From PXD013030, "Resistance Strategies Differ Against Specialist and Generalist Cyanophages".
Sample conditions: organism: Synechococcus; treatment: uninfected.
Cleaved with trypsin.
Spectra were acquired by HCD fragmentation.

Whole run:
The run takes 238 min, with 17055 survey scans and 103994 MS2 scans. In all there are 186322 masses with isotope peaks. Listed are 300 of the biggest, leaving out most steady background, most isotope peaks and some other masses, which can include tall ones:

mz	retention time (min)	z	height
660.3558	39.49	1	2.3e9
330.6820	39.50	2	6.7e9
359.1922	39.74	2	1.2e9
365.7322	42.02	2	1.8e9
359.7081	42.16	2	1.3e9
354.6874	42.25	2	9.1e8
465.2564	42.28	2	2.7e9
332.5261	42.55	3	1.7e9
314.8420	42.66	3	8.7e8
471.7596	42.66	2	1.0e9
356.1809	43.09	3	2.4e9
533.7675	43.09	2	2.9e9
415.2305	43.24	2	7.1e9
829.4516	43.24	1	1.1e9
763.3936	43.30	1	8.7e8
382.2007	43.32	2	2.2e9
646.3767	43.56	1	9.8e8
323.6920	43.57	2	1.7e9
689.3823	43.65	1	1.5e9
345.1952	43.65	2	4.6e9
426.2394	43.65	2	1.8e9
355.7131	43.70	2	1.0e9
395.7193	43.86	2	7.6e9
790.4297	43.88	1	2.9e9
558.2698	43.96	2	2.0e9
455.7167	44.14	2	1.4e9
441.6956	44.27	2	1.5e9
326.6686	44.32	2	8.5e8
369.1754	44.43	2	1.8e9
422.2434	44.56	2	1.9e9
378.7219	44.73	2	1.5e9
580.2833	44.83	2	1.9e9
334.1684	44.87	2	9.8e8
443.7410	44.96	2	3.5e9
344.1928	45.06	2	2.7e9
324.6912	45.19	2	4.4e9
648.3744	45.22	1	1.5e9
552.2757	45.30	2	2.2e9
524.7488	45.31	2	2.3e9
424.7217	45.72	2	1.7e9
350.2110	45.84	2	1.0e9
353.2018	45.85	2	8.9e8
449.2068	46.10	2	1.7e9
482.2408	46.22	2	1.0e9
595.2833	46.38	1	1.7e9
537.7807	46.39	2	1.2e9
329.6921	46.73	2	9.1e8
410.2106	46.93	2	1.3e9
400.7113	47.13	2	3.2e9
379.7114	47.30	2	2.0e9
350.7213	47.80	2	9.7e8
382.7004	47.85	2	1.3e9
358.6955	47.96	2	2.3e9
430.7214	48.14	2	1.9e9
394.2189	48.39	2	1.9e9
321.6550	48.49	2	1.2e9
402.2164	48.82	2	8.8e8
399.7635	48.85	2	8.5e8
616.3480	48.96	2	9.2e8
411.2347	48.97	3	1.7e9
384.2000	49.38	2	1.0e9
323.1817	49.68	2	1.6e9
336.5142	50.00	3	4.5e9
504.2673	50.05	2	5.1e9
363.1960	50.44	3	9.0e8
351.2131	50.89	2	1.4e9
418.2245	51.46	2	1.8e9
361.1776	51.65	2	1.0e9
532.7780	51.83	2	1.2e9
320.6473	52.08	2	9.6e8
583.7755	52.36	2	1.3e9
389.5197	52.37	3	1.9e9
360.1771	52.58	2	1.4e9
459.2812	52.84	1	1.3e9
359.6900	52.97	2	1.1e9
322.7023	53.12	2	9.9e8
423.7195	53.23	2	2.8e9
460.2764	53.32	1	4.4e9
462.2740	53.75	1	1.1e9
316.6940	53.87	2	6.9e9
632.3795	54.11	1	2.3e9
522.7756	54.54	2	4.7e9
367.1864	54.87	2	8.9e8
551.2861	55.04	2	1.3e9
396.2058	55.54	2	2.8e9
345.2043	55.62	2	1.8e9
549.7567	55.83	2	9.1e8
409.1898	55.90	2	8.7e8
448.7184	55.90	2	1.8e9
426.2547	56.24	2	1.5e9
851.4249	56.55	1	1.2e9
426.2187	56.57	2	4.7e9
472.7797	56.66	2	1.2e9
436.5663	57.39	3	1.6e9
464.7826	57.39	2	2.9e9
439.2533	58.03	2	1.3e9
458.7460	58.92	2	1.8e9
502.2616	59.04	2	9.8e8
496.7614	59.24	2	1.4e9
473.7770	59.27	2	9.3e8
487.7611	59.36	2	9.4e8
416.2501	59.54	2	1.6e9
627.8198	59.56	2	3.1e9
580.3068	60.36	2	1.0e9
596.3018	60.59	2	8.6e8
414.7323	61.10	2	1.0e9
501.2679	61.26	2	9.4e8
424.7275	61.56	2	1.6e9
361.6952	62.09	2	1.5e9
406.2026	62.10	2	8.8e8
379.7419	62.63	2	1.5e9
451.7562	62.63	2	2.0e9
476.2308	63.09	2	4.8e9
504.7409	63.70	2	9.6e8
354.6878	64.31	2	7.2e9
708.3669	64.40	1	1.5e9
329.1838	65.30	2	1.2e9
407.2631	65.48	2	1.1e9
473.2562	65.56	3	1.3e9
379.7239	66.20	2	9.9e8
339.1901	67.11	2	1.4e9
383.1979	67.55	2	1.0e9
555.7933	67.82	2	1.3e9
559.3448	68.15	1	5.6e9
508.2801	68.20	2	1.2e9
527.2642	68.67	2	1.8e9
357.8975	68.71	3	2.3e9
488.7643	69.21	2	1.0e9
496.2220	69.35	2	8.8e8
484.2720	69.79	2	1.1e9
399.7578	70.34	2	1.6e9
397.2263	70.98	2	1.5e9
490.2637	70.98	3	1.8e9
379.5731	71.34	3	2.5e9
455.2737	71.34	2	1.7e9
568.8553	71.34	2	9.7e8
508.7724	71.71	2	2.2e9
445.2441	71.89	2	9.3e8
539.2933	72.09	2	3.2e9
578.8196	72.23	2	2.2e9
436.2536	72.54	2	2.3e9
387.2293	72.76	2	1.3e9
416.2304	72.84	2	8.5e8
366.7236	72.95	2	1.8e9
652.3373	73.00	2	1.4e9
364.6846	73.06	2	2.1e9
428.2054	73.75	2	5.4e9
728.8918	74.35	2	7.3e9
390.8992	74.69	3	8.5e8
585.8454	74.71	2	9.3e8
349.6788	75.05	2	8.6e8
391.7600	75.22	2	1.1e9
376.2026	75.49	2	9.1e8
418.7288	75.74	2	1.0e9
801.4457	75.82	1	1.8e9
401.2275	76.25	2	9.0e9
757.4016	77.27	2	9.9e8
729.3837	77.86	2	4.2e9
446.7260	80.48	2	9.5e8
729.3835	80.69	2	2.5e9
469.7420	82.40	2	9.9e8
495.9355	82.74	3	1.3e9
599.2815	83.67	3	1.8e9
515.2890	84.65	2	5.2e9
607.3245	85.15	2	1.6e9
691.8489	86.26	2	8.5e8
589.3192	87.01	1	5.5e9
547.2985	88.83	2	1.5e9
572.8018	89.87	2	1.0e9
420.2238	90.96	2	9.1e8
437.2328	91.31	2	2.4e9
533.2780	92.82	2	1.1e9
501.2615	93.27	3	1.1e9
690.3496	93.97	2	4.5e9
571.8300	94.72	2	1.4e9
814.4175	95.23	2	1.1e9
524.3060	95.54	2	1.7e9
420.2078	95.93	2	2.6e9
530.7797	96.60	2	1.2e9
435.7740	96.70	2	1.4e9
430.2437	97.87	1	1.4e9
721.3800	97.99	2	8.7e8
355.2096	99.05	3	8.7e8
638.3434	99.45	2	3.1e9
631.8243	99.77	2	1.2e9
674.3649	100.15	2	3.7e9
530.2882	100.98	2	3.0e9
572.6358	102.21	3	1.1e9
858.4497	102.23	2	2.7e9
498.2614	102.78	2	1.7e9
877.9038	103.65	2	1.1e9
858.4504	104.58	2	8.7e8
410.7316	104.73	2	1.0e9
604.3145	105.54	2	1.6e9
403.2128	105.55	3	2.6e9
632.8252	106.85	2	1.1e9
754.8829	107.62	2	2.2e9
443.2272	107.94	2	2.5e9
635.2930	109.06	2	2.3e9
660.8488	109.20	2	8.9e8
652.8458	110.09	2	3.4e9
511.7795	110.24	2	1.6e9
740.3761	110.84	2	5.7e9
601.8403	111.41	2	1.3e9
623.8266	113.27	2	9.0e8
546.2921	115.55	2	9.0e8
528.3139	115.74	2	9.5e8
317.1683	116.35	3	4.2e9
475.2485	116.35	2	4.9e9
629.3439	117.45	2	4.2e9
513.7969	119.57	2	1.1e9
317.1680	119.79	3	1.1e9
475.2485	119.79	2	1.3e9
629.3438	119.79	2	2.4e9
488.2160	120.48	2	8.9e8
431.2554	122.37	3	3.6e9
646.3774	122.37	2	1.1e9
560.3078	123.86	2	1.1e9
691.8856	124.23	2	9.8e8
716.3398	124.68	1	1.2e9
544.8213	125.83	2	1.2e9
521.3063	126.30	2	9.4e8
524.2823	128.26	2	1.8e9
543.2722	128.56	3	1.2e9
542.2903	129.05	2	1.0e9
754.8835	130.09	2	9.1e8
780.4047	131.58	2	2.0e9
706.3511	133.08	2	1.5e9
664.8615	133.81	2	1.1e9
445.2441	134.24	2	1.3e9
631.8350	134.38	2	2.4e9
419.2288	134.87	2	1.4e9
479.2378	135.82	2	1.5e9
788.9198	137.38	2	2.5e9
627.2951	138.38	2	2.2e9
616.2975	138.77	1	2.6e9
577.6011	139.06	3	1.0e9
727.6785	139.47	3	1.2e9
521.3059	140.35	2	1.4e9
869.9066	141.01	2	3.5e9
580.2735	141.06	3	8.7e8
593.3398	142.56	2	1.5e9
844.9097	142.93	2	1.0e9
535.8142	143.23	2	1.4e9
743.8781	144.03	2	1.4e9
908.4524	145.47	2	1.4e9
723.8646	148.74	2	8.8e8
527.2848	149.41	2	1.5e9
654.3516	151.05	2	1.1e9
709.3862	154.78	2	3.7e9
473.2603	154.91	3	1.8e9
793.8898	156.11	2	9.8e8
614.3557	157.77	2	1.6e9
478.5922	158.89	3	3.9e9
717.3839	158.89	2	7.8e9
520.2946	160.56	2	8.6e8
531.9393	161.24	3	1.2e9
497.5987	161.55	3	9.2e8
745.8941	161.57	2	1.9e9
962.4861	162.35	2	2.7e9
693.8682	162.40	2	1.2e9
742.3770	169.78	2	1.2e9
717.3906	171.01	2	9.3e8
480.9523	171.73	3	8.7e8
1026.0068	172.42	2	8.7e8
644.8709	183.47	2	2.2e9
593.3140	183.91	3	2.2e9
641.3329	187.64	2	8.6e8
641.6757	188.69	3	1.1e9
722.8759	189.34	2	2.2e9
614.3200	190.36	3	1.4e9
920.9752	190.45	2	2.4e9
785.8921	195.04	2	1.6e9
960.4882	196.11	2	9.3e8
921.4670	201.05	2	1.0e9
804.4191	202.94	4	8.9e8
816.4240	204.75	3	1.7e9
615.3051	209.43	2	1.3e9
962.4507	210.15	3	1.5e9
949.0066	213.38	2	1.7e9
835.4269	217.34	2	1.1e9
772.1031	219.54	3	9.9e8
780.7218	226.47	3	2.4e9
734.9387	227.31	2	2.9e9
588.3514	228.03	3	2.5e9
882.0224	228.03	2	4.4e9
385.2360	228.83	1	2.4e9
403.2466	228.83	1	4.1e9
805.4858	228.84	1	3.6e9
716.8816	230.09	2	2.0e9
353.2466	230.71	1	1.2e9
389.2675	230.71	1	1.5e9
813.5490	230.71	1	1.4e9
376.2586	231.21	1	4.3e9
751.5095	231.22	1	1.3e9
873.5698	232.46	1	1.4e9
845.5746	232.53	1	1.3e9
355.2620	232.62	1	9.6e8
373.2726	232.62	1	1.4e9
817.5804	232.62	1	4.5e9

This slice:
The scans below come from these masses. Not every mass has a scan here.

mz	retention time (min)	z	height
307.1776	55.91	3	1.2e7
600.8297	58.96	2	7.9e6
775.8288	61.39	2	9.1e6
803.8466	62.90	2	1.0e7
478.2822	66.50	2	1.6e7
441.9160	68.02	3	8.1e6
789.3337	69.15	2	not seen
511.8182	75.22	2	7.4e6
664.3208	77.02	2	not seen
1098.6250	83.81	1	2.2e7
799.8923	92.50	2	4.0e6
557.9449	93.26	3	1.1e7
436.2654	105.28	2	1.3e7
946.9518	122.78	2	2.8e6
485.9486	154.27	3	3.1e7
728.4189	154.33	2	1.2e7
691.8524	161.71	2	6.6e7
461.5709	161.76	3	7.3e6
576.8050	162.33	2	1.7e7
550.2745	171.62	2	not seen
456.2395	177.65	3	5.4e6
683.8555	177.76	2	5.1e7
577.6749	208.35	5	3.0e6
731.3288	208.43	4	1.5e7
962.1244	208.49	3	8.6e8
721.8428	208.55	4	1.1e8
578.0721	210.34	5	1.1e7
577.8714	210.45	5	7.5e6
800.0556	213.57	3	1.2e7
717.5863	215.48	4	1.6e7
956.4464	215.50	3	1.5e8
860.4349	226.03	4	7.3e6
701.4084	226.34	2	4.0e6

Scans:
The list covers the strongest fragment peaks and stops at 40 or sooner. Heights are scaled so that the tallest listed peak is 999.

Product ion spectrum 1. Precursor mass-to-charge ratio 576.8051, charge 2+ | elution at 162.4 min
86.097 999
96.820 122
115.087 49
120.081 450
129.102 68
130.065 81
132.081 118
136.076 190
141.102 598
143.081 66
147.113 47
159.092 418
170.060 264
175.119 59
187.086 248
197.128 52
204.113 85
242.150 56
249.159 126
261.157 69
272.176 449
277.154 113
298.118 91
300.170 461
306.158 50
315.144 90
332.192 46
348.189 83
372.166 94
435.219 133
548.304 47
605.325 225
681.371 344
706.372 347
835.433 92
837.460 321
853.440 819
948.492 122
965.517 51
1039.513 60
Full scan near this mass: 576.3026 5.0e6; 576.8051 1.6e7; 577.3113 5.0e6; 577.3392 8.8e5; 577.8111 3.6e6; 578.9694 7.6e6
Peak labels: 175.119: y1; 681.371: y5; 837.460: y7; 965.517: y8; 315.144: b2; 372.166: b3; 948.492: y8-NH3; 298.118: b2-NH3; 120.081: immonium F; 136.076: immonium Y; 159.092: immonium W
First choice: WQGVPFYVR as its M+1 isotope
Posterior probability: 90%

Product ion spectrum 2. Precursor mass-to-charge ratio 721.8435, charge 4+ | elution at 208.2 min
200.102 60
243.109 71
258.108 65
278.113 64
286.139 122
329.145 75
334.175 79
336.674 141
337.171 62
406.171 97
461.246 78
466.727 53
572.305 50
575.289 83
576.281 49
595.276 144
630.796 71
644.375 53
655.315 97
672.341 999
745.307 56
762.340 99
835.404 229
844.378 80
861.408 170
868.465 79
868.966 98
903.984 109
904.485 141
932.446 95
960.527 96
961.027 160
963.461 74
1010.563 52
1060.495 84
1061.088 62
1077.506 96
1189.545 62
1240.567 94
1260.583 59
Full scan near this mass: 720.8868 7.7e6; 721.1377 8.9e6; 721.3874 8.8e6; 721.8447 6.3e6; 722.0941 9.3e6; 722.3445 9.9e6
Peak labels: 461.246: y5; 575.289: y6; 672.341: y7; 336.674: y7++; 835.404: y8; 963.461: y9; 1077.506: y10; 1240.567: y11; 762.340: b7; 861.408: b8; 932.446: b9; 1060.495: b10; 1189.545: b11; 1260.583: b12; 655.315: y7-NH3; 745.307: b7-NH3; 844.378: b8-NH3; 200.102: int. AQ; 243.109: int. NQ; 258.108: int. QE; 278.113: int. NY; 286.139: int. AVD; 329.145: int. AQE; 334.175: int. AVY; 406.171: int. YNQ
First choice: LAGNYDQVAQEAVDAVYNQYPNGATGR
Posterior probability: 99%

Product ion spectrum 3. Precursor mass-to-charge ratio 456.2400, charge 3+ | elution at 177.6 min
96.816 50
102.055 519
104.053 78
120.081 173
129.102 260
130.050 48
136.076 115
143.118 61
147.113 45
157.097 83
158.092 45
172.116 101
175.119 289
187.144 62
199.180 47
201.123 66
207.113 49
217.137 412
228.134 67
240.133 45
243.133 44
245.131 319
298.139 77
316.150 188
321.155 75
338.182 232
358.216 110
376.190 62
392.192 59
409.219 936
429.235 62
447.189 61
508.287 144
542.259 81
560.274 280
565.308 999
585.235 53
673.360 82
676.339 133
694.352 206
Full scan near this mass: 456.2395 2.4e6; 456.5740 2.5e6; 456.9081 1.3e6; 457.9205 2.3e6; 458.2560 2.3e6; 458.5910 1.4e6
Peak labels: 175.119: y1; 338.182: y2; 409.219: y3; 508.287: y4; 565.308: y5; 694.352: y6; 245.131: b2; 358.216: b3; 560.274: b5; 673.360: b6; 158.092: y1-NH3; 321.155: y2-NH3; 392.192: y3-NH3; 676.339: y6-H2O; 542.259: b5-H2O; 217.137: a2; 129.102: int. GV-CO; 157.097: int. GV; 201.123: int. LS; 228.134: int. GVA; 243.133: int. LE; 298.139: int. LSD-H2O; 316.150: int. LSD; 429.235: int. ILSD; 102.055: immonium E; 104.053: immonium M; 136.076: immonium Y
First choice: MILSDLEGVAYR
Posterior probability: 99%

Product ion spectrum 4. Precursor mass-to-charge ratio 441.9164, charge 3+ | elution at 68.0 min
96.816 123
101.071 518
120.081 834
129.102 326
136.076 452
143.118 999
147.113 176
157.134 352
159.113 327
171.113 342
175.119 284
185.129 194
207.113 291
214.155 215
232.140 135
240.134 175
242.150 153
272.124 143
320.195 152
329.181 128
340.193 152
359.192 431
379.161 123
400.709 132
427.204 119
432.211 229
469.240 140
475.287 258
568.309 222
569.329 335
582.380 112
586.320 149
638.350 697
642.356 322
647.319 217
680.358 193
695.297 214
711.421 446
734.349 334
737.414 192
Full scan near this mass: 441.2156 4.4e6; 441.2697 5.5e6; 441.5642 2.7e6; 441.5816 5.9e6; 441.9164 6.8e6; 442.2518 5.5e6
Peak labels: 147.113: y1; 475.287: y4; 638.350: y5; 737.414: y6; 359.192: b3; 586.320: b5; 129.102: y1-H2O; 240.134: b2-H2O; 469.240: b4-H2O; 568.309: b5-H2O; 329.181: int. TQV; 379.161: int. YSQ; 101.071: immonium Q; 136.076: immonium Y
First choice: EKTQVVYSQIK as its M+1 isotope
Posterior probability: 99%

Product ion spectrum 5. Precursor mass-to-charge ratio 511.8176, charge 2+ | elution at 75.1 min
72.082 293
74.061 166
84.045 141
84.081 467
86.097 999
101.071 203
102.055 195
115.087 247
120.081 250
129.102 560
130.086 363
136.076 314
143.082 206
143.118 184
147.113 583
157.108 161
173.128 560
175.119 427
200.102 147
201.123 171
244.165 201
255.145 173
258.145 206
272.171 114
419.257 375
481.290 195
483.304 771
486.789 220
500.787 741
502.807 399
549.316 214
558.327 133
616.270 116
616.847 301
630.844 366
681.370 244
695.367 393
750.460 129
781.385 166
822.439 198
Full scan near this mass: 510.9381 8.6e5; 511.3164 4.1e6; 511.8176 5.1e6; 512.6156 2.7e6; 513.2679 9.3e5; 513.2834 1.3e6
Peak labels: 175.119: y1; 272.171: y2; 750.460: b7; 157.108: y1-H2O; 255.145: y2-NH3; 481.290: y4-H2O; 502.807: precursor-NH3++; 72.082: immonium V; 86.097: immonium L/I
First choice: RVLPGLNPR as its M+1 isotope
Posterior probability: 45%

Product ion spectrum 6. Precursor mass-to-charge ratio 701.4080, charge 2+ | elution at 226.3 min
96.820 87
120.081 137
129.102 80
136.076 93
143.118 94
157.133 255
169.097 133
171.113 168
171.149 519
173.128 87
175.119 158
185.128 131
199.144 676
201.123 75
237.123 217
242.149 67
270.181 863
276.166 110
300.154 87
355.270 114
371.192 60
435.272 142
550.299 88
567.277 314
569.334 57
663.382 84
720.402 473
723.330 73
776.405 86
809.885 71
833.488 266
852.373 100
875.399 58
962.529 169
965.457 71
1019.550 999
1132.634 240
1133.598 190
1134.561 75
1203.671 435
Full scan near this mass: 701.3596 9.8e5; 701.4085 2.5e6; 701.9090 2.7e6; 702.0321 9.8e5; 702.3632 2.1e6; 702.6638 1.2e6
Peak labels: 175.119: y1; 435.272: y3; 550.299: y4; 663.382: y5; 720.402: y6; 833.488: y7; 962.529: y8; 1019.550: y9; 1132.634: y10; 1203.671: y11; 199.144: b2; 270.181: b3; 569.334: b6; 171.149: a2; 143.118: int. VA-CO; 157.133: int. AI-CO; 171.113: int. VA; 185.128: int. AI; 242.149: int. AIG; 300.154: int. IGE; 371.192: int. AIGE; 120.081: immonium F
First choice: VVAIGELGLDLFR
Posterior probability: 99%

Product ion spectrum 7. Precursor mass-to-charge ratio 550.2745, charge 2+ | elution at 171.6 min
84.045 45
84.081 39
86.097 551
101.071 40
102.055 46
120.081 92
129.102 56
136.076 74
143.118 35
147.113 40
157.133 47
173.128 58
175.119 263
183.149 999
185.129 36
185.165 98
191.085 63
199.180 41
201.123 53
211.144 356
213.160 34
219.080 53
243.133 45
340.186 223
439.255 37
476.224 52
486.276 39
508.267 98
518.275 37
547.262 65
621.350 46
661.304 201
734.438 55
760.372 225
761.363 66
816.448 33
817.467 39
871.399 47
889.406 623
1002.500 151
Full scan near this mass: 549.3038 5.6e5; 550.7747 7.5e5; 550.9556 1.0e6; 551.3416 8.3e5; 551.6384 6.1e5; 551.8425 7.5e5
Peak labels: 175.119: y1; 476.224: y3; 547.262: y4; 661.304: y5; 760.372: y6; 1002.500: y8; 211.144: b2; 340.186: b3; 439.255: b4; 871.399: y7-H2O; 183.149: a2; 243.133: int. IE; 84.045: immonium E-H2O; 86.097: immonium L/I; 102.055: immonium E
First choice: PIEVNAWDR
Posterior probability: 90%

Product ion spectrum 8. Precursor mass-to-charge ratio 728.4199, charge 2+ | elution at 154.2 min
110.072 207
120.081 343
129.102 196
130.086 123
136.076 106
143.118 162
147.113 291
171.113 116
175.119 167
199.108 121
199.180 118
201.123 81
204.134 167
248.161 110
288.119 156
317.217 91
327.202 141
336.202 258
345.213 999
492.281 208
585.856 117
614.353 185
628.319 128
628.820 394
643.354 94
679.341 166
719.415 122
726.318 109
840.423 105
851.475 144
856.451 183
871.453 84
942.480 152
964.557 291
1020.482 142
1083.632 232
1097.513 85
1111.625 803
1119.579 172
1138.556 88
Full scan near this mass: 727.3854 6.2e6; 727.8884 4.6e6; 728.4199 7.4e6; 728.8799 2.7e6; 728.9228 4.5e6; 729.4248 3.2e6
Peak labels: 147.113: y1; 248.161: y2; 345.213: y3; 492.281: y4; 585.856: y11++; 171.113: b2; 851.475: b9; 964.557: b10; 1111.625: b11; 129.102: y1-H2O; 130.086: y1-NH3; 327.202: y3-H2O; 143.118: a2; 1083.632: a11; 719.415: precursor-H2O++; 199.108: int. PT; 120.081: immonium F
First choice: GIDRPAIGALFPTK
Posterior probability: 99%
Probable second peptide in the scan: VVHFEIDPAEIGK, charge 2, m/z 727.39; its peaks: 204.134: y2; 317.217: y3; 336.202: b3; 614.353: y6; 840.423: b7

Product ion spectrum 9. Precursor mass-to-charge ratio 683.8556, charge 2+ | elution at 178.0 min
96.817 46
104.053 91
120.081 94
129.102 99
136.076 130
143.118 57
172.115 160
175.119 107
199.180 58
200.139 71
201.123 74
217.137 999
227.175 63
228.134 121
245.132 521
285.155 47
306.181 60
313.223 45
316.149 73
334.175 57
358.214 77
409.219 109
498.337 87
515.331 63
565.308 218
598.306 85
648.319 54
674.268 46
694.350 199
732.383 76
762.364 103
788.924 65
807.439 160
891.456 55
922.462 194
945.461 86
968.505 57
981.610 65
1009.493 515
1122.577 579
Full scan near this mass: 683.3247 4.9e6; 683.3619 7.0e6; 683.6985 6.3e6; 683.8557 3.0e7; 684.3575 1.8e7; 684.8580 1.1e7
Same neutral mass as scan 3, in a different charge state and at about the same time. Recurring here: that scan's b2, b3, y1, y3, y5 and y6.
Peak labels: 175.119: y1; 409.219: y3; 565.308: y5; 694.350: y6; 807.439: y7; 922.462: y8; 1009.493: y9; 1122.577: y10; 245.132: b2; 358.214: b3; 217.137: a2; 199.180: int. IL-CO; 201.123: int. LS; 227.175: int. IL; 228.134: int. GVA; 316.149: int. LSD; 334.175: int. VAY; 104.053: immonium M; 136.076: immonium Y
First choice: MILSDLEGVAYR
Posterior probability: 99%

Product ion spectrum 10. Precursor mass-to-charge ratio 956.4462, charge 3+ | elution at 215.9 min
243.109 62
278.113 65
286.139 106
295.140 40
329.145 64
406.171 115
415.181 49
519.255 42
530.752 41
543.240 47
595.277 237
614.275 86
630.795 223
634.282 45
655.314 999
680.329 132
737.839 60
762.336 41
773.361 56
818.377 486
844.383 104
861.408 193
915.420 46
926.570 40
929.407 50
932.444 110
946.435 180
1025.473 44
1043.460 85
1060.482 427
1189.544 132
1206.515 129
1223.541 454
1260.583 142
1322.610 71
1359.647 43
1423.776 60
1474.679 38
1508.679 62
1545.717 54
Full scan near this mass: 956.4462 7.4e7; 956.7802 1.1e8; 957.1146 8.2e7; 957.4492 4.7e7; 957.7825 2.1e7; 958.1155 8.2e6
Compared with scan 2, the neutral mass is about 17.03 Da lighter. Recurring here: scan 2's b7, b8, b9, b11 and b12. Shifted by that mass: scan 2's y7 to 655.314, y8 to 818.377, y9 to 946.435, y10 to 1060.482, y11 to 1223.541.
Peak labels: 655.314: y7; 818.377: y8; 946.435: y9; 1060.482: y10; 1223.541: y11; 1322.610: y12; 1508.679: y14; 519.255: b5; 634.282: b6; 762.336: b7; 861.408: b8; 932.444: b9; 1189.544: b11; 1260.583: b12; 1359.647: b13; 1474.679: b14; 1545.717: b15; 929.407: y9-NH3; 1206.515: y11-NH3; 844.383: b8-NH3; 915.420: b9-NH3; 243.109: int. NQ; 278.113: int. NY; 286.139: int. AVD; 329.145: int. AQE; 406.171: int. YNQ; 415.181: int. EAVD
First choice: LAGNYDQVAQEAVDAVYNQYPN[Ammonia-loss]GATGR
Posterior probability: 65%

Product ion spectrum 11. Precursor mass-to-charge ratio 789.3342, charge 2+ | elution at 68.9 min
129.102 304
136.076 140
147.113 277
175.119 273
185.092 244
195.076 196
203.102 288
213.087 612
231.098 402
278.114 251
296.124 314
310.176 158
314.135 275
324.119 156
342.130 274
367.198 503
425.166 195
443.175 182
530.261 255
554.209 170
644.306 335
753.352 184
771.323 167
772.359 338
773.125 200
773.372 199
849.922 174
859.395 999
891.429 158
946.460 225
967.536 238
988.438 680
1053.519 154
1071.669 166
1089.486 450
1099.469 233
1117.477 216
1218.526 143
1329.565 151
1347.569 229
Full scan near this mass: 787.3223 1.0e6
Peak labels: 147.113: y1; 310.176: y2; 367.198: y3; 530.261: y4; 644.306: y5; 772.359: y6; 859.395: y7; 988.438: y8; 1089.486: y9; 1218.526: y10; 1347.569: y11; 231.098: b2; 129.102: y1-H2O; 1329.565: y11-H2O; 213.087: b2-H2O; 342.130: b3-H2O; 203.102: a2; 278.114: int. NY; 136.076: immonium Y
First choice: ETT[Formyl]ETESQNYGYK
Posterior probability: 80%
Not ruled out: ETTET[Formyl]ESQNYGYK (10%)
The fragments leave the site open.

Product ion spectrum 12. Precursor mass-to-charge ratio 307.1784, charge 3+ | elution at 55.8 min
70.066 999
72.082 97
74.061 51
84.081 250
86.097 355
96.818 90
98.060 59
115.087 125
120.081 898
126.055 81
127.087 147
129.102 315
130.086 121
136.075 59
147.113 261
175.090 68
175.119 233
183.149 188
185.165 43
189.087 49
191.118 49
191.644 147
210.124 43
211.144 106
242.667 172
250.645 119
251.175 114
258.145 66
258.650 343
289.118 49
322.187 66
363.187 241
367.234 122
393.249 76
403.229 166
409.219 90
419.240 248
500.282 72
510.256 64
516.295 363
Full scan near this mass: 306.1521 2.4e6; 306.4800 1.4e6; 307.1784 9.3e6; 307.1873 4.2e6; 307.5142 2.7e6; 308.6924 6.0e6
Peak labels: 147.113: y1; 74.061: y1++; 363.187: y3; 510.256: y4; 129.102: y1-H2O; 130.086: y1-NH3; 258.145: y2-H2O; 393.249: b4-NH3; 183.149: int. PL-CO; 211.144: int. PL; 70.066: immonium P; 84.081: immonium K-NH3; 86.097: immonium L/I; 120.081: immonium F
First choice: AKPLFSEK
Posterior probability: 40%

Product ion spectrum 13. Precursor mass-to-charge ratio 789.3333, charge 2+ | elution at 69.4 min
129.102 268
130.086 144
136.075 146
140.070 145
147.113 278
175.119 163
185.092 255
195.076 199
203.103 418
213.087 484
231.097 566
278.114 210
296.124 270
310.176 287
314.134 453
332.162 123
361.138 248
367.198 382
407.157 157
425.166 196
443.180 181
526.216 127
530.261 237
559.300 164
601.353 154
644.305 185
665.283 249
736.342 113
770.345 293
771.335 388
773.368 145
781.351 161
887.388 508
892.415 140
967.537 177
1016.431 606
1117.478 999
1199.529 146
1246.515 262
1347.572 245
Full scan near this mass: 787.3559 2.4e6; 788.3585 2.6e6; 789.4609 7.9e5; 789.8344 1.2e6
Peak labels: 147.113: y1; 310.176: y2; 367.198: y3; 530.261: y4; 644.305: y5; 887.388: y7; 1016.431: y8; 1117.478: y9; 1246.515: y10; 1347.572: y11; 231.097: b2; 129.102: y1-H2O; 130.086: y1-NH3; 665.283: y11-H2O++; 213.087: b2-H2O; 314.134: b3-H2O; 443.180: b4-H2O; 203.103: a2; 278.114: int. NY; 136.075: immonium Y
First choice: ETTETES[Formyl]QNYGYK
Posterior probability: 90%

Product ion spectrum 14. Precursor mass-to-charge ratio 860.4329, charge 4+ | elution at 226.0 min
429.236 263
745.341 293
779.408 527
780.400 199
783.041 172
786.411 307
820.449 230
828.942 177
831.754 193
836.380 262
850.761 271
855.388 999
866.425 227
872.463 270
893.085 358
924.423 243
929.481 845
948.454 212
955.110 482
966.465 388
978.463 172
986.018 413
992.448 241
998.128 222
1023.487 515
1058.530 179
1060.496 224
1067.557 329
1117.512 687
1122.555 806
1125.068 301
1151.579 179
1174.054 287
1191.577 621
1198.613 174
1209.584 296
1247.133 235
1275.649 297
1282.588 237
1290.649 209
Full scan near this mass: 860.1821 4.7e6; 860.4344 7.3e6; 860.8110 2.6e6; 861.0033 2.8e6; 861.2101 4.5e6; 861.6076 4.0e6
Peak labels: 786.411: y7; 1151.579: y10; 779.408: y14++; 828.942: y15++; 872.463: y16++; 929.481: y17++; 986.018: y18++; 1067.557: y19++; 1125.068: y20++; 1198.613: y21++; 1247.133: y22++; 831.754: y22+++; 1275.649: y23++; 850.761: y23+++; 429.236: b4; 1023.487: b10-H2O
First choice: SLLDLESEGPFDYINSVGVLHHLDQPESGLR as its M+2 isotope
Posterior probability: 90%

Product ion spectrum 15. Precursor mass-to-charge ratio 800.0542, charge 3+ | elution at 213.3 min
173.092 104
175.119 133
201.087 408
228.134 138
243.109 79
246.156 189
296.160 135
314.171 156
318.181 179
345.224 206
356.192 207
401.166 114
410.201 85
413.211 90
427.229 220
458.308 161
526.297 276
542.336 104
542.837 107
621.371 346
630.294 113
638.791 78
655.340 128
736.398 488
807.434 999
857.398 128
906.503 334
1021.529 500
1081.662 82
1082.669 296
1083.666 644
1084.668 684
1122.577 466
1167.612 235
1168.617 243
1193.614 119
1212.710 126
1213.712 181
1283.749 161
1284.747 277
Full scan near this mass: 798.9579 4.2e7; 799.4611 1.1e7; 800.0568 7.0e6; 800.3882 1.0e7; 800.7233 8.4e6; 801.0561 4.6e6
Peak labels: 175.119: y1; 246.156: y2; 345.224: y3; 458.308: y4; 621.371: y5; 736.398: y6; 807.434: y7; 906.503: y8; 1021.529: y9; 1122.577: y10; 1193.614: y11; 228.134: b2; 356.192: b3; 427.229: b4; 526.297: b5; 655.340: b6; 857.398: b8; 410.201: b4-NH3; 173.092: int. AT; 243.109: int. NQ; 401.166: int. DVAD; 413.211: int. NQAV
First choice: LNQAVESDFSNATDVADYLVAR
Posterior probability: 99%

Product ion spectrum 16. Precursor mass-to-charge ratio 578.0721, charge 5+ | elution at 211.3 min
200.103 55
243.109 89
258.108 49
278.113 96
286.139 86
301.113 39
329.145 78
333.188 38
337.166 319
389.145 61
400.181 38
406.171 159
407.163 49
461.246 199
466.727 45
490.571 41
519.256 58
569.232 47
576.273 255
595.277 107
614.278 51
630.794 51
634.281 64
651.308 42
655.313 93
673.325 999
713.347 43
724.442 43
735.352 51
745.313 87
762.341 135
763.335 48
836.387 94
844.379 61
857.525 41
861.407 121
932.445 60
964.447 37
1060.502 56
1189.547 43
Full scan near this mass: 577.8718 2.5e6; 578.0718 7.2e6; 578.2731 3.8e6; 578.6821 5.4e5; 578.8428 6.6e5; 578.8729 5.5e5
Peak labels: 333.188: y3; 461.246: y5; 576.273: y6; 673.325: y7; 337.166: y7++; 836.387: y8; 964.447: y9; 519.256: b5; 634.281: b6; 762.341: b7; 861.407: b8; 932.445: b9; 1060.502: b10; 1189.547: b11; 655.313: y7-H2O; 745.313: b7-NH3; 844.379: b8-NH3; 200.103: int. AQ; 243.109: int. NQ; 258.108: int. QE; 278.113: int. NY; 286.139: int. AVD; 329.145: int. AQE; 400.181: int. AQEA; 406.171: int. YNQ; 569.232: int. YNQY
First choice: LAGNYDQVAQEAVDAVYNQYPN[Deamidated]GATGR as its M+1 isotope
Posterior probability: 90%

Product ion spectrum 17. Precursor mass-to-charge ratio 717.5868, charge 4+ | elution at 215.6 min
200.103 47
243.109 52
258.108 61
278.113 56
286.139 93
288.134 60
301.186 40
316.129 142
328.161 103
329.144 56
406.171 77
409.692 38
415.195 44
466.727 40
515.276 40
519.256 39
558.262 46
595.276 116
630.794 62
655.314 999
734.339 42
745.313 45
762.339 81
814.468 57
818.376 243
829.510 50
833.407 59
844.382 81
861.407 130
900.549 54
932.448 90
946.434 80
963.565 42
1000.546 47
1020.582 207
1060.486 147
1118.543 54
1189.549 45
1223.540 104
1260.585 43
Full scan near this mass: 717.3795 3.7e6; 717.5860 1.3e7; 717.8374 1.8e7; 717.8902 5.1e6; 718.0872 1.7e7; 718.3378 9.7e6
Peak labels: 558.262: y6; 655.314: y7; 328.161: y7++; 818.376: y8; 409.692: y8++; 946.434: y9; 1223.540: y11; 519.256: b5; 762.339: b7; 861.407: b8; 932.448: b9; 1189.549: b11; 1260.585: b12; 745.313: b7-NH3; 844.382: b8-NH3; 734.339: a7; 833.407: a8; 200.103: int. AQ; 243.109: int. NQ; 258.108: int. QE; 278.113: int. NY; 286.139: int. AVD; 329.144: int. AQE; 406.171: int. YNQ
First choice: LAGNYDQVAQEAVDAVYNQYPN[Ammonia-loss]GATGR
Posterior probability: 35%

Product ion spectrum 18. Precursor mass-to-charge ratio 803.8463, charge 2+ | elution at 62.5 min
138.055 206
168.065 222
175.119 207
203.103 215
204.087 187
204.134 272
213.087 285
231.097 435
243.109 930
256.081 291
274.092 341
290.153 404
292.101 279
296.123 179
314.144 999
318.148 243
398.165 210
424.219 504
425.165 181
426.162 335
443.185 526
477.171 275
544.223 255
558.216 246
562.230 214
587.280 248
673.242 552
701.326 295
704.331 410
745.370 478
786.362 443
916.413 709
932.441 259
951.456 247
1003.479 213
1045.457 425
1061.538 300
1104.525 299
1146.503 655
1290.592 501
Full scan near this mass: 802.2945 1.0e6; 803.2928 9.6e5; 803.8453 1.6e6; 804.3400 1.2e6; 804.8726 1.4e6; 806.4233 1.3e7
Peak labels: -
First choice: unassigned

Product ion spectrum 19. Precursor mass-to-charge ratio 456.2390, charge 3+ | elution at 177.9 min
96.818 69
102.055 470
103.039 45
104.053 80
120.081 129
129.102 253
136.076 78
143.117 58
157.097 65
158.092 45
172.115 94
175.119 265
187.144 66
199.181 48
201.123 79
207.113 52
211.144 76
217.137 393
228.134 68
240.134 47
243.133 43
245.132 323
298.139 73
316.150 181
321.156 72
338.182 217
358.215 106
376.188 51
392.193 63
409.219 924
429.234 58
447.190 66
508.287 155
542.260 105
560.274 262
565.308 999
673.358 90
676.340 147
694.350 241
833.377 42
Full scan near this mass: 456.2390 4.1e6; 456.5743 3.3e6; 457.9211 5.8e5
The same neutral mass as scan 9, in a different charge state and at about the same time. The peaks in common include that scan's b2, b3, y1, y3, y5 and y6.
Peak labels: 175.119: y1; 338.182: y2; 409.219: y3; 508.287: y4; 565.308: y5; 694.350: y6; 245.132: b2; 358.215: b3; 560.274: b5; 673.358: b6; 158.092: y1-NH3; 321.156: y2-NH3; 392.193: y3-NH3; 676.340: y6-H2O; 542.260: b5-H2O; 217.137: a2; 129.102: int. GV-CO; 157.097: int. GV; 201.123: int. LS; 228.134: int. GVA; 243.133: int. LE; 298.139: int. LSD-H2O; 316.150: int. LSD; 429.234: int. ILSD; 102.055: immonium E; 104.053: immonium M; 136.076: immonium Y
First choice: MILSDLEGVAYR
Posterior probability: 99%

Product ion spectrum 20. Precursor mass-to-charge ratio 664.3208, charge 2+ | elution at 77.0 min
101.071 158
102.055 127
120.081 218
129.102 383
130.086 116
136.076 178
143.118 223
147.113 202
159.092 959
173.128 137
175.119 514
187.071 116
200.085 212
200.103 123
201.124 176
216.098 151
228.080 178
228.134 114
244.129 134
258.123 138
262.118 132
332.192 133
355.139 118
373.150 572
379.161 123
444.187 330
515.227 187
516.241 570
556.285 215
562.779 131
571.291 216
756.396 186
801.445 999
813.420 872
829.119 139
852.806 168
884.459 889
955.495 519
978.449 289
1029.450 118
Peak labels: 147.113: y1; 332.192: y3; 556.285: y5; 756.396: y7; 813.420: y8; 884.459: y9; 955.495: y10; 571.291: y11++; 187.071: b2; 373.150: b3; 444.187: b4; 515.227: b5; 129.102: y1-H2O; 130.086: y1-NH3; 562.779: y11-NH3++; 355.139: b3-H2O; 978.449: b10-H2O; 173.128: int. SL-CO; 200.103: int. AAG; 201.124: int. SL; 216.098: int. AGS; 258.123: int. WA; 101.071: immonium Q; 159.092: immonium W
First choice: ADWAAGSLSHGQK
Posterior probability: 99%

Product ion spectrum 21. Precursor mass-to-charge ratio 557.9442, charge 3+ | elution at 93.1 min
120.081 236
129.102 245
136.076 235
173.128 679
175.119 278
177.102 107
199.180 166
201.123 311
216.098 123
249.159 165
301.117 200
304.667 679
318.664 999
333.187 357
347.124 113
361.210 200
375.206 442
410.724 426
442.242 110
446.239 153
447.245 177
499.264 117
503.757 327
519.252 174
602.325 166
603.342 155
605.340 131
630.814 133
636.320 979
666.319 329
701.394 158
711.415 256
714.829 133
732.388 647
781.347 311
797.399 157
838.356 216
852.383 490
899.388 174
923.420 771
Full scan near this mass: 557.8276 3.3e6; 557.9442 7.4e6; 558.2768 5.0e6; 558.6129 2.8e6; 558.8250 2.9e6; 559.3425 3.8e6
Peak labels: 175.119: y1; 333.187: y3; 519.252: y5; 666.319: y6; 781.347: y7; 852.383: y8; 923.420: y9; 442.242: b4; 499.264: b5; 636.320: b6; 318.664: b6++; 375.206: b7++; 410.724: b8++; 446.239: b9++; 503.757: b10++; 216.098: y4-NH3++; 120.081: immonium F
First choice: LRGDGHIAADFADGTR
Posterior probability: 99%

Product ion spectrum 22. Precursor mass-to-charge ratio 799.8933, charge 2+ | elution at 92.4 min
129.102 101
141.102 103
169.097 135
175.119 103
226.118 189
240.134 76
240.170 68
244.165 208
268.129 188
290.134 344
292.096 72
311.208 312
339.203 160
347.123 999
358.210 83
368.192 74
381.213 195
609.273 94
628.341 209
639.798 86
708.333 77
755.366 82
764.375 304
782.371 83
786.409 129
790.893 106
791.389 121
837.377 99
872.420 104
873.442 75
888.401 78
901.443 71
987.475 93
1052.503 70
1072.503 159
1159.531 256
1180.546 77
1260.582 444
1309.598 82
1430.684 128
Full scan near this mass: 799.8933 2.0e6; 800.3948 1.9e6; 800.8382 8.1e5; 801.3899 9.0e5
Peak labels: 628.341: y6; 786.409: y8; 901.443: y9; 1072.503: y11; 1159.531: y12; 1260.582: y13; 1430.684: y15; 764.375: y16++; 169.097: b2; 226.118: b3; 339.203: b4; 755.366: b16++; 141.102: a2; 311.208: a4; 790.893: precursor-H2O++; 791.389: precursor-H2O++ isotope
First choice: APGITSGNDSAPLRGDA
Posterior probability: 99%

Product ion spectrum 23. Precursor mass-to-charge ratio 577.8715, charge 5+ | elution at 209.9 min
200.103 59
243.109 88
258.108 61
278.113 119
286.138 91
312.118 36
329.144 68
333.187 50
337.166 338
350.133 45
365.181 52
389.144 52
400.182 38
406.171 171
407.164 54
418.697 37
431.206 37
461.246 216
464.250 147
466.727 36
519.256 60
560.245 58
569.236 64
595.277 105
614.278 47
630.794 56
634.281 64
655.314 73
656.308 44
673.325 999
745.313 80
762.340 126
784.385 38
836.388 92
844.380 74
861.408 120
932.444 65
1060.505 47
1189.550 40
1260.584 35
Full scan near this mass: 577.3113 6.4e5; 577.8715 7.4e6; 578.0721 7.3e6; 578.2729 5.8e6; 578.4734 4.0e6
Relative to scan 2, the neutral mass is about 0.98 Da heavier. Shared peaks include scan 2's b7, b8, b9, b10, b11, b12 and y5. Moved by the same mass, divided by the ion's charge: scan 2's y7 to 673.325, y7++ to 337.166, y8 to 836.388.
Peak labels: 333.187: y3; 461.246: y5; 673.325: y7; 337.166: y7++; 836.388: y8; 418.697: y8++; 519.256: b5; 634.281: b6; 762.340: b7; 861.408: b8; 932.444: b9; 1060.505: b10; 1189.550: b11; 1260.584: b12; 655.314: y7-H2O; 745.313: b7-NH3; 844.380: b8-NH3; 200.103: int. AQ; 243.109: int. NQ; 258.108: int. QE; 278.113: int. NY; 286.138: int. AVD; 329.144: int. AQE; 400.182: int. AQEA; 406.171: int. YNQ; 569.236: int. YNQY
First choice: LAGNYDQVAQEAVDAVYNQYPN[Deamidated]GATGR
Posterior probability: 90%

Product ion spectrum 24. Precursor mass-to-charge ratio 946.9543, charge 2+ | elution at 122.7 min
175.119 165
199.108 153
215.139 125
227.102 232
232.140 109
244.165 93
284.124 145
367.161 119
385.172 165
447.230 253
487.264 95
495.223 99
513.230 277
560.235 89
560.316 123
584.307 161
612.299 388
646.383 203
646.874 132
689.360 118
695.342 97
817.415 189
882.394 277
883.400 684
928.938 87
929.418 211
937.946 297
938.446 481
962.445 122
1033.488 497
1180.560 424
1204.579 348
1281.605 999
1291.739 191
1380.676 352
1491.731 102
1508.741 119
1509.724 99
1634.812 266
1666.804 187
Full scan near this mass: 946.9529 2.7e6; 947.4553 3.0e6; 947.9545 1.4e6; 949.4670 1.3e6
Peak labels: 175.119: y1; 232.140: y2; 447.230: y4; 560.316: y5; 689.360: y6; 817.415: y7; 1033.488: y9; 1180.560: y10; 1281.605: y11; 1380.676: y12; 1508.741: y13; 1666.804: y15; 227.102: b2; 284.124: b3; 385.172: b4; 513.230: b5; 612.299: b6; 367.161: b4-H2O; 495.223: b5-H2O; 695.342: b7-H2O; 199.108: a2; 584.307: a6; 937.946: precursor-H2O++; 938.446: precursor-NH3++
First choice: PEGTQVTFSEQEINTGR
Posterior probability: 99%

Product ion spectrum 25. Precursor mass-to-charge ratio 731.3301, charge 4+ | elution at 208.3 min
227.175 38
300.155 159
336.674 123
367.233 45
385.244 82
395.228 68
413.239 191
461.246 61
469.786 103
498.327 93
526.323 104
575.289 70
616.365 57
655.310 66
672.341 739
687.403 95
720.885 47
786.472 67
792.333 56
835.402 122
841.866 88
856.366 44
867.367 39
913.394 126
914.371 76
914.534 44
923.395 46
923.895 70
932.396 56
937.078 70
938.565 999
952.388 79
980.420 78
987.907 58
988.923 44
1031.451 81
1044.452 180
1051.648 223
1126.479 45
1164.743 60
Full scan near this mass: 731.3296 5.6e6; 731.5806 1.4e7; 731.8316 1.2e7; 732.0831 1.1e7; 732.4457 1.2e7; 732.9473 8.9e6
Peak labels: 461.246: y5; 575.289: y6; 672.341: y7; 336.674: y7++; 835.402: y8; 1031.451: y19++; 655.310: y7-NH3; 923.395: y17-NH3++; 300.155: int. EAV; 923.895: y17-NH3++ isotope
First choice: LAGNYDQVAQEAVDAVYNQYPNGATGR plus a calcium ion in place of two protons (+37.947 Da), site not determined
Posterior probability: 40%

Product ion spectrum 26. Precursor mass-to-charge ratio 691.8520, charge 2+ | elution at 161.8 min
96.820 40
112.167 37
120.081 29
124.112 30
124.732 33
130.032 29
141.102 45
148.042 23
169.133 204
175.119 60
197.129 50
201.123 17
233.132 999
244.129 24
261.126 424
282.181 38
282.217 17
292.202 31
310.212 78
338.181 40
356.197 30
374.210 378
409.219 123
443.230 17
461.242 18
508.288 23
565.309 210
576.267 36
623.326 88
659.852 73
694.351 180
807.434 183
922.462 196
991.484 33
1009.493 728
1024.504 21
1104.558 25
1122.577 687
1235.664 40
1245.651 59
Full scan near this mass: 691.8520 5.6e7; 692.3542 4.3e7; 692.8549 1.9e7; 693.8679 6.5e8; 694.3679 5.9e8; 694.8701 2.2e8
Relative to scan 3, this peptide measures about 15.99 Da heavier. Recurring here: scan 3's y1, y2, y3, y4, y5 and y6. Moved by the same mass: scan 3's b2 to 261.126, b3 to 374.210, b5 to 576.267.
Peak labels: 175.119: y1; 338.181: y2; 409.219: y3; 508.288: y4; 565.309: y5; 694.351: y6; 807.434: y7; 922.462: y8; 1009.493: y9; 1122.577: y10; 1235.664: y11; 261.126: b2; 374.210: b3; 461.242: b4; 576.267: b5; 991.484: y9-H2O; 1104.558: y10-H2O; 197.129: b2-CH4SO; 310.212: b3-CH4SO; 356.197: b3-H2O; 443.230: b4-H2O; 233.132: a2; 659.852: precursor-CH4SO++; 201.123: int. LS
First choice: M[Oxidation]ILSDLEGVAYR
Posterior probability: 99%

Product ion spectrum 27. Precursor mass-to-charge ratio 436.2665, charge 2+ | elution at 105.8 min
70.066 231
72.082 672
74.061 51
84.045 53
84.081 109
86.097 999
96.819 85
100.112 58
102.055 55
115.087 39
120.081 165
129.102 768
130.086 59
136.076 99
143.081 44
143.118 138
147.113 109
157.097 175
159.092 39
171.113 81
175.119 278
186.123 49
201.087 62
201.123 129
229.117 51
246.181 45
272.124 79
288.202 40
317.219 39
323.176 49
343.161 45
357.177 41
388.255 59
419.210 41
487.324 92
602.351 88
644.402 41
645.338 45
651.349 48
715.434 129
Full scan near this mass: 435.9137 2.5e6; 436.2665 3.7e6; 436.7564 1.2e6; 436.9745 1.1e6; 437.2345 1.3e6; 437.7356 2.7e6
Peak labels: 147.113: y1; 246.181: y2; 317.219: y3; 388.255: y4; 487.324: y5; 602.351: y6; 715.434: y7; 157.097: b2; 130.086: y1-NH3; 129.102: a2; 115.087: int. AA-CO; 143.081: int. AA; 143.118: int. VA-CO; 171.113: int. VA; 201.123: int. LN[Deamidated]-CO; 229.117: int. LN[Deamidated]; 357.177: int. N[Deamidated]VAA; 72.082: immonium V; 84.081: immonium K-NH3; 86.097: immonium L/I
First choice: GVLN[Deamidated]VAAVK
Posterior probability: 99%

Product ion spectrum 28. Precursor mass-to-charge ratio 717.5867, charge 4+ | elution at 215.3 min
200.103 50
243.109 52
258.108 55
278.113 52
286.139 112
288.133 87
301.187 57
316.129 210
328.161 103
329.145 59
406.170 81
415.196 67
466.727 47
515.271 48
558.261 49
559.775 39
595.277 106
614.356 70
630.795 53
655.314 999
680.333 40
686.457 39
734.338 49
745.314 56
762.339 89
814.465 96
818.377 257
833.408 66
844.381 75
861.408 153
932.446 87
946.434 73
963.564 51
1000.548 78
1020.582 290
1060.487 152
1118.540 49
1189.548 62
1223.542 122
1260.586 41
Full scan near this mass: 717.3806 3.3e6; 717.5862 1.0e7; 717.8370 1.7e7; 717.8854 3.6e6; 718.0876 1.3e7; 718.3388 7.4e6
Peak labels: 558.261: y6; 655.314: y7; 328.161: y7++; 818.377: y8; 946.434: y9; 1223.542: y11; 762.339: b7; 861.408: b8; 932.446: b9; 1189.548: b11; 1260.586: b12; 745.314: b7-NH3; 844.381: b8-NH3; 833.408: a8; 200.103: int. AQ; 243.109: int. NQ; 258.108: int. QE; 278.113: int. NY; 286.139: int. AVD; 329.145: int. AQE; 406.170: int. YNQ
First choice: LAGNYDQVAQEAVDAVYNQYPN[Ammonia-loss]GATGR
Posterior probability: 35%

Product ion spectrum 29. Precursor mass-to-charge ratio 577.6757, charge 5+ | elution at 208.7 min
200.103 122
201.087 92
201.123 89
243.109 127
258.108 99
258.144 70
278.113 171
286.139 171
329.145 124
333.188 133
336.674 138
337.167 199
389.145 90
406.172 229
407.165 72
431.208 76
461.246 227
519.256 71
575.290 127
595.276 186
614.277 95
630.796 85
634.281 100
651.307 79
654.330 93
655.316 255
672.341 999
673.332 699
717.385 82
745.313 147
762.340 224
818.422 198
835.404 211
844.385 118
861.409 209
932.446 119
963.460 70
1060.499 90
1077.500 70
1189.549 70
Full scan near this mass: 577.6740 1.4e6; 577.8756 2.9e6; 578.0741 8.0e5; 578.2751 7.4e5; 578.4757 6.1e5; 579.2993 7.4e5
The same neutral mass as scan 2, at another charge and at about the same time. The peaks in common include that scan's b11, y5, y6, y7, y7++, y8, y9 and y10.
Peak labels: 333.188: y3; 461.246: y5; 575.290: y6; 672.341: y7; 336.674: y7++; 835.404: y8; 963.460: y9; 1077.500: y10; 519.256: b5; 634.281: b6; 762.340: b7; 861.409: b8; 932.446: b9; 1060.499: b10; 1189.549: b11; 654.330: y7-H2O; 655.316: y7-NH3; 745.313: b7-NH3; 844.385: b8-NH3; 200.103: int. AQ; 201.087: int. EA; 243.109: int. NQ; 258.108: int. QE; 278.113: int. NY; 286.139: int. AVD; 329.145: int. AQE; 406.172: int. YNQ
First choice: LAGNYDQVAQEAVDAVYNQYPNGATGR
Posterior probability: 99%

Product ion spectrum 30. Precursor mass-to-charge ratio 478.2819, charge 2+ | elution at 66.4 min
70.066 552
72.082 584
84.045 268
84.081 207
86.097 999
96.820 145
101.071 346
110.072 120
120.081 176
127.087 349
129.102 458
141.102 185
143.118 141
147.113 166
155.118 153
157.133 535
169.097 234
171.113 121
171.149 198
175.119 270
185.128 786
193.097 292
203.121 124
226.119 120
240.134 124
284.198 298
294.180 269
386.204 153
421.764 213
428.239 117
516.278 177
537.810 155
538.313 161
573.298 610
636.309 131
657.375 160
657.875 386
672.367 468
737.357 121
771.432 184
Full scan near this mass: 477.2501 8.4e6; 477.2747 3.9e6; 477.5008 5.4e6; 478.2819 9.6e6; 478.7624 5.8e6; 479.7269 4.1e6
Peak labels: 147.113: y1; 516.278: y6; 573.298: y7; 672.367: y8; 771.432: y9; 185.128: b2; 284.198: b3; 129.102: y1-H2O; 157.133: a2; 143.118: int. AV-CO; 171.113: int. AV; 70.066: immonium P; 72.082: immonium V; 84.081: immonium K-NH3; 86.097: immonium L/I
First choice: LAVVGPSGAGK
Posterior probability: 99%

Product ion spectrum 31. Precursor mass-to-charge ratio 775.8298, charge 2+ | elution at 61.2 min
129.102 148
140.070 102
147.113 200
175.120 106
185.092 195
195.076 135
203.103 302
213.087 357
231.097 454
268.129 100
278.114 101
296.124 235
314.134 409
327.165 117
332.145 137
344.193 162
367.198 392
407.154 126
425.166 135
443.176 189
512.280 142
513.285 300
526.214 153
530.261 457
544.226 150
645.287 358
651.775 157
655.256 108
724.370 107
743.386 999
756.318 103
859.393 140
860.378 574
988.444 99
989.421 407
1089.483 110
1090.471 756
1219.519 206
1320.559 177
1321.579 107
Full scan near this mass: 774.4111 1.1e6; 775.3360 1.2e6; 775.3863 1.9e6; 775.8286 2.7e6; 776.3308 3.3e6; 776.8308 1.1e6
Against scan 13, the neutral mass is about 27.01 Da lighter. Recurring here: that scan's b2, y1, y3 and y4. Shifted by that mass: that scan's y7 to 860.378, y8 to 989.421, y9 to 1090.471, y10 to 1219.519, y11 to 1320.559.
Peak labels: 147.113: y1; 367.198: y3; 530.261: y4; 645.287: y5; 860.378: y7; 989.421: y8; 1090.471: y9; 1219.519: y10; 1320.559: y11; 231.097: b2; 332.145: b3; 129.102: y1-H2O; 756.318: y6-NH3; 651.775: y11-H2O++; 213.087: b2-H2O; 314.134: b3-H2O; 443.176: b4-H2O; 544.226: b5-H2O; 203.103: a2; 407.154: int. QN[Deamidated]Y
First choice: ETTETESQN[Deamidated]YGYK
Posterior probability: 99%

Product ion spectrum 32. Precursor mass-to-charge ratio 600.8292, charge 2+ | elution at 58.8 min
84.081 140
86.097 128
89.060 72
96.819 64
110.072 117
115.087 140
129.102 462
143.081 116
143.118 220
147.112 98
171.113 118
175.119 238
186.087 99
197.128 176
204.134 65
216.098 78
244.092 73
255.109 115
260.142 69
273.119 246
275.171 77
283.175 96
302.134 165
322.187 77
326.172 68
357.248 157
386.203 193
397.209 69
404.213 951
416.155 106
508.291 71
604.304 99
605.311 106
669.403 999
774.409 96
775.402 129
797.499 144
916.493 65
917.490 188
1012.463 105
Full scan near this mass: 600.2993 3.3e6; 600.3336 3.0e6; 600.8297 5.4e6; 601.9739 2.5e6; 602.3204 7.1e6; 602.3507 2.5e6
Peak labels: 175.119: y1; 669.403: y7; 797.499: y8; 508.291: y10++; 186.087: b2; 273.119: b3; 255.109: b3-H2O; 84.081: immonium K-NH3; 86.097: immonium L/I
First choice: ANSMKPLAAAAR
Posterior probability: 90%

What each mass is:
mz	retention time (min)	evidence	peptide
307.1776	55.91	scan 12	AKPLFSEK (only a guess)
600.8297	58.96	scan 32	ANSMKPLAAAAR
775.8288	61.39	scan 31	ETTETESQN[Deamidated]YGYK
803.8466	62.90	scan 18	not assigned
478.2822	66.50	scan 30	LAVVGPSGAGK
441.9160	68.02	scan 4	EKTQVVYSQIK as its M+1 isotope
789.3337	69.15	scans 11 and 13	ETTETES[Formyl]QNYGYK
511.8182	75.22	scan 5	RVLPGLNPR as its M+1 isotope (only a guess)
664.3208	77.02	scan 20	ADWAAGSLSHGQK
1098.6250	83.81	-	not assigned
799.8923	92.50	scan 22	APGITSGNDSAPLRGDA
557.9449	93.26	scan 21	LRGDGHIAADFADGTR
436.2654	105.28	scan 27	GVLN[Deamidated]VAAVK
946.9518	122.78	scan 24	PEGTQVTFSEQEINTGR
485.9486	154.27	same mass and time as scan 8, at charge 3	GIDRPAIGALFPTK
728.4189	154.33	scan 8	GIDRPAIGALFPTK
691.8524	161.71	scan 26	M[Oxidation]ILSDLEGVAYR
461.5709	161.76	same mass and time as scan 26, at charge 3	M[Oxidation]ILSDLEGVAYR
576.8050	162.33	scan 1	WQGVPFYVR as its M+1 isotope
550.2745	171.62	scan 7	PIEVNAWDR
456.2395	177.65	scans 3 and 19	MILSDLEGVAYR
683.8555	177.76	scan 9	MILSDLEGVAYR
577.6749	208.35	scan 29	LAGNYDQVAQEAVDAVYNQYPNGATGR
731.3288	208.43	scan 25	LAGNYDQVAQEAVDAVYNQYPNGATGR with a calcium ion in place of two protons (+37.947 Da) (unlocalised) (only a guess)
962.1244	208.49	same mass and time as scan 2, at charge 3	LAGNYDQVAQEAVDAVYNQYPNGATGR
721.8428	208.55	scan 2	LAGNYDQVAQEAVDAVYNQYPNGATGR
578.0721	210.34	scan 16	LAGNYDQVAQEAVDAVYNQYPN[Deamidated]GATGR as its M+1 isotope
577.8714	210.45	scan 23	LAGNYDQVAQEAVDAVYNQYPN[Deamidated]GATGR
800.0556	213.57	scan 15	LNQAVESDFSNATDVADYLVAR
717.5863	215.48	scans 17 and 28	LAGNYDQVAQEAVDAVYNQYPN[Ammonia-loss]GATGR (only a guess)
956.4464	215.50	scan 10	LAGNYDQVAQEAVDAVYNQYPN[Ammonia-loss]GATGR (uncertain)
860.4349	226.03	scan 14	SLLDLESEGPFDYINSVGVLHHLDQPESGLR as its M+2 isotope
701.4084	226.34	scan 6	VVAIGELGLDLFR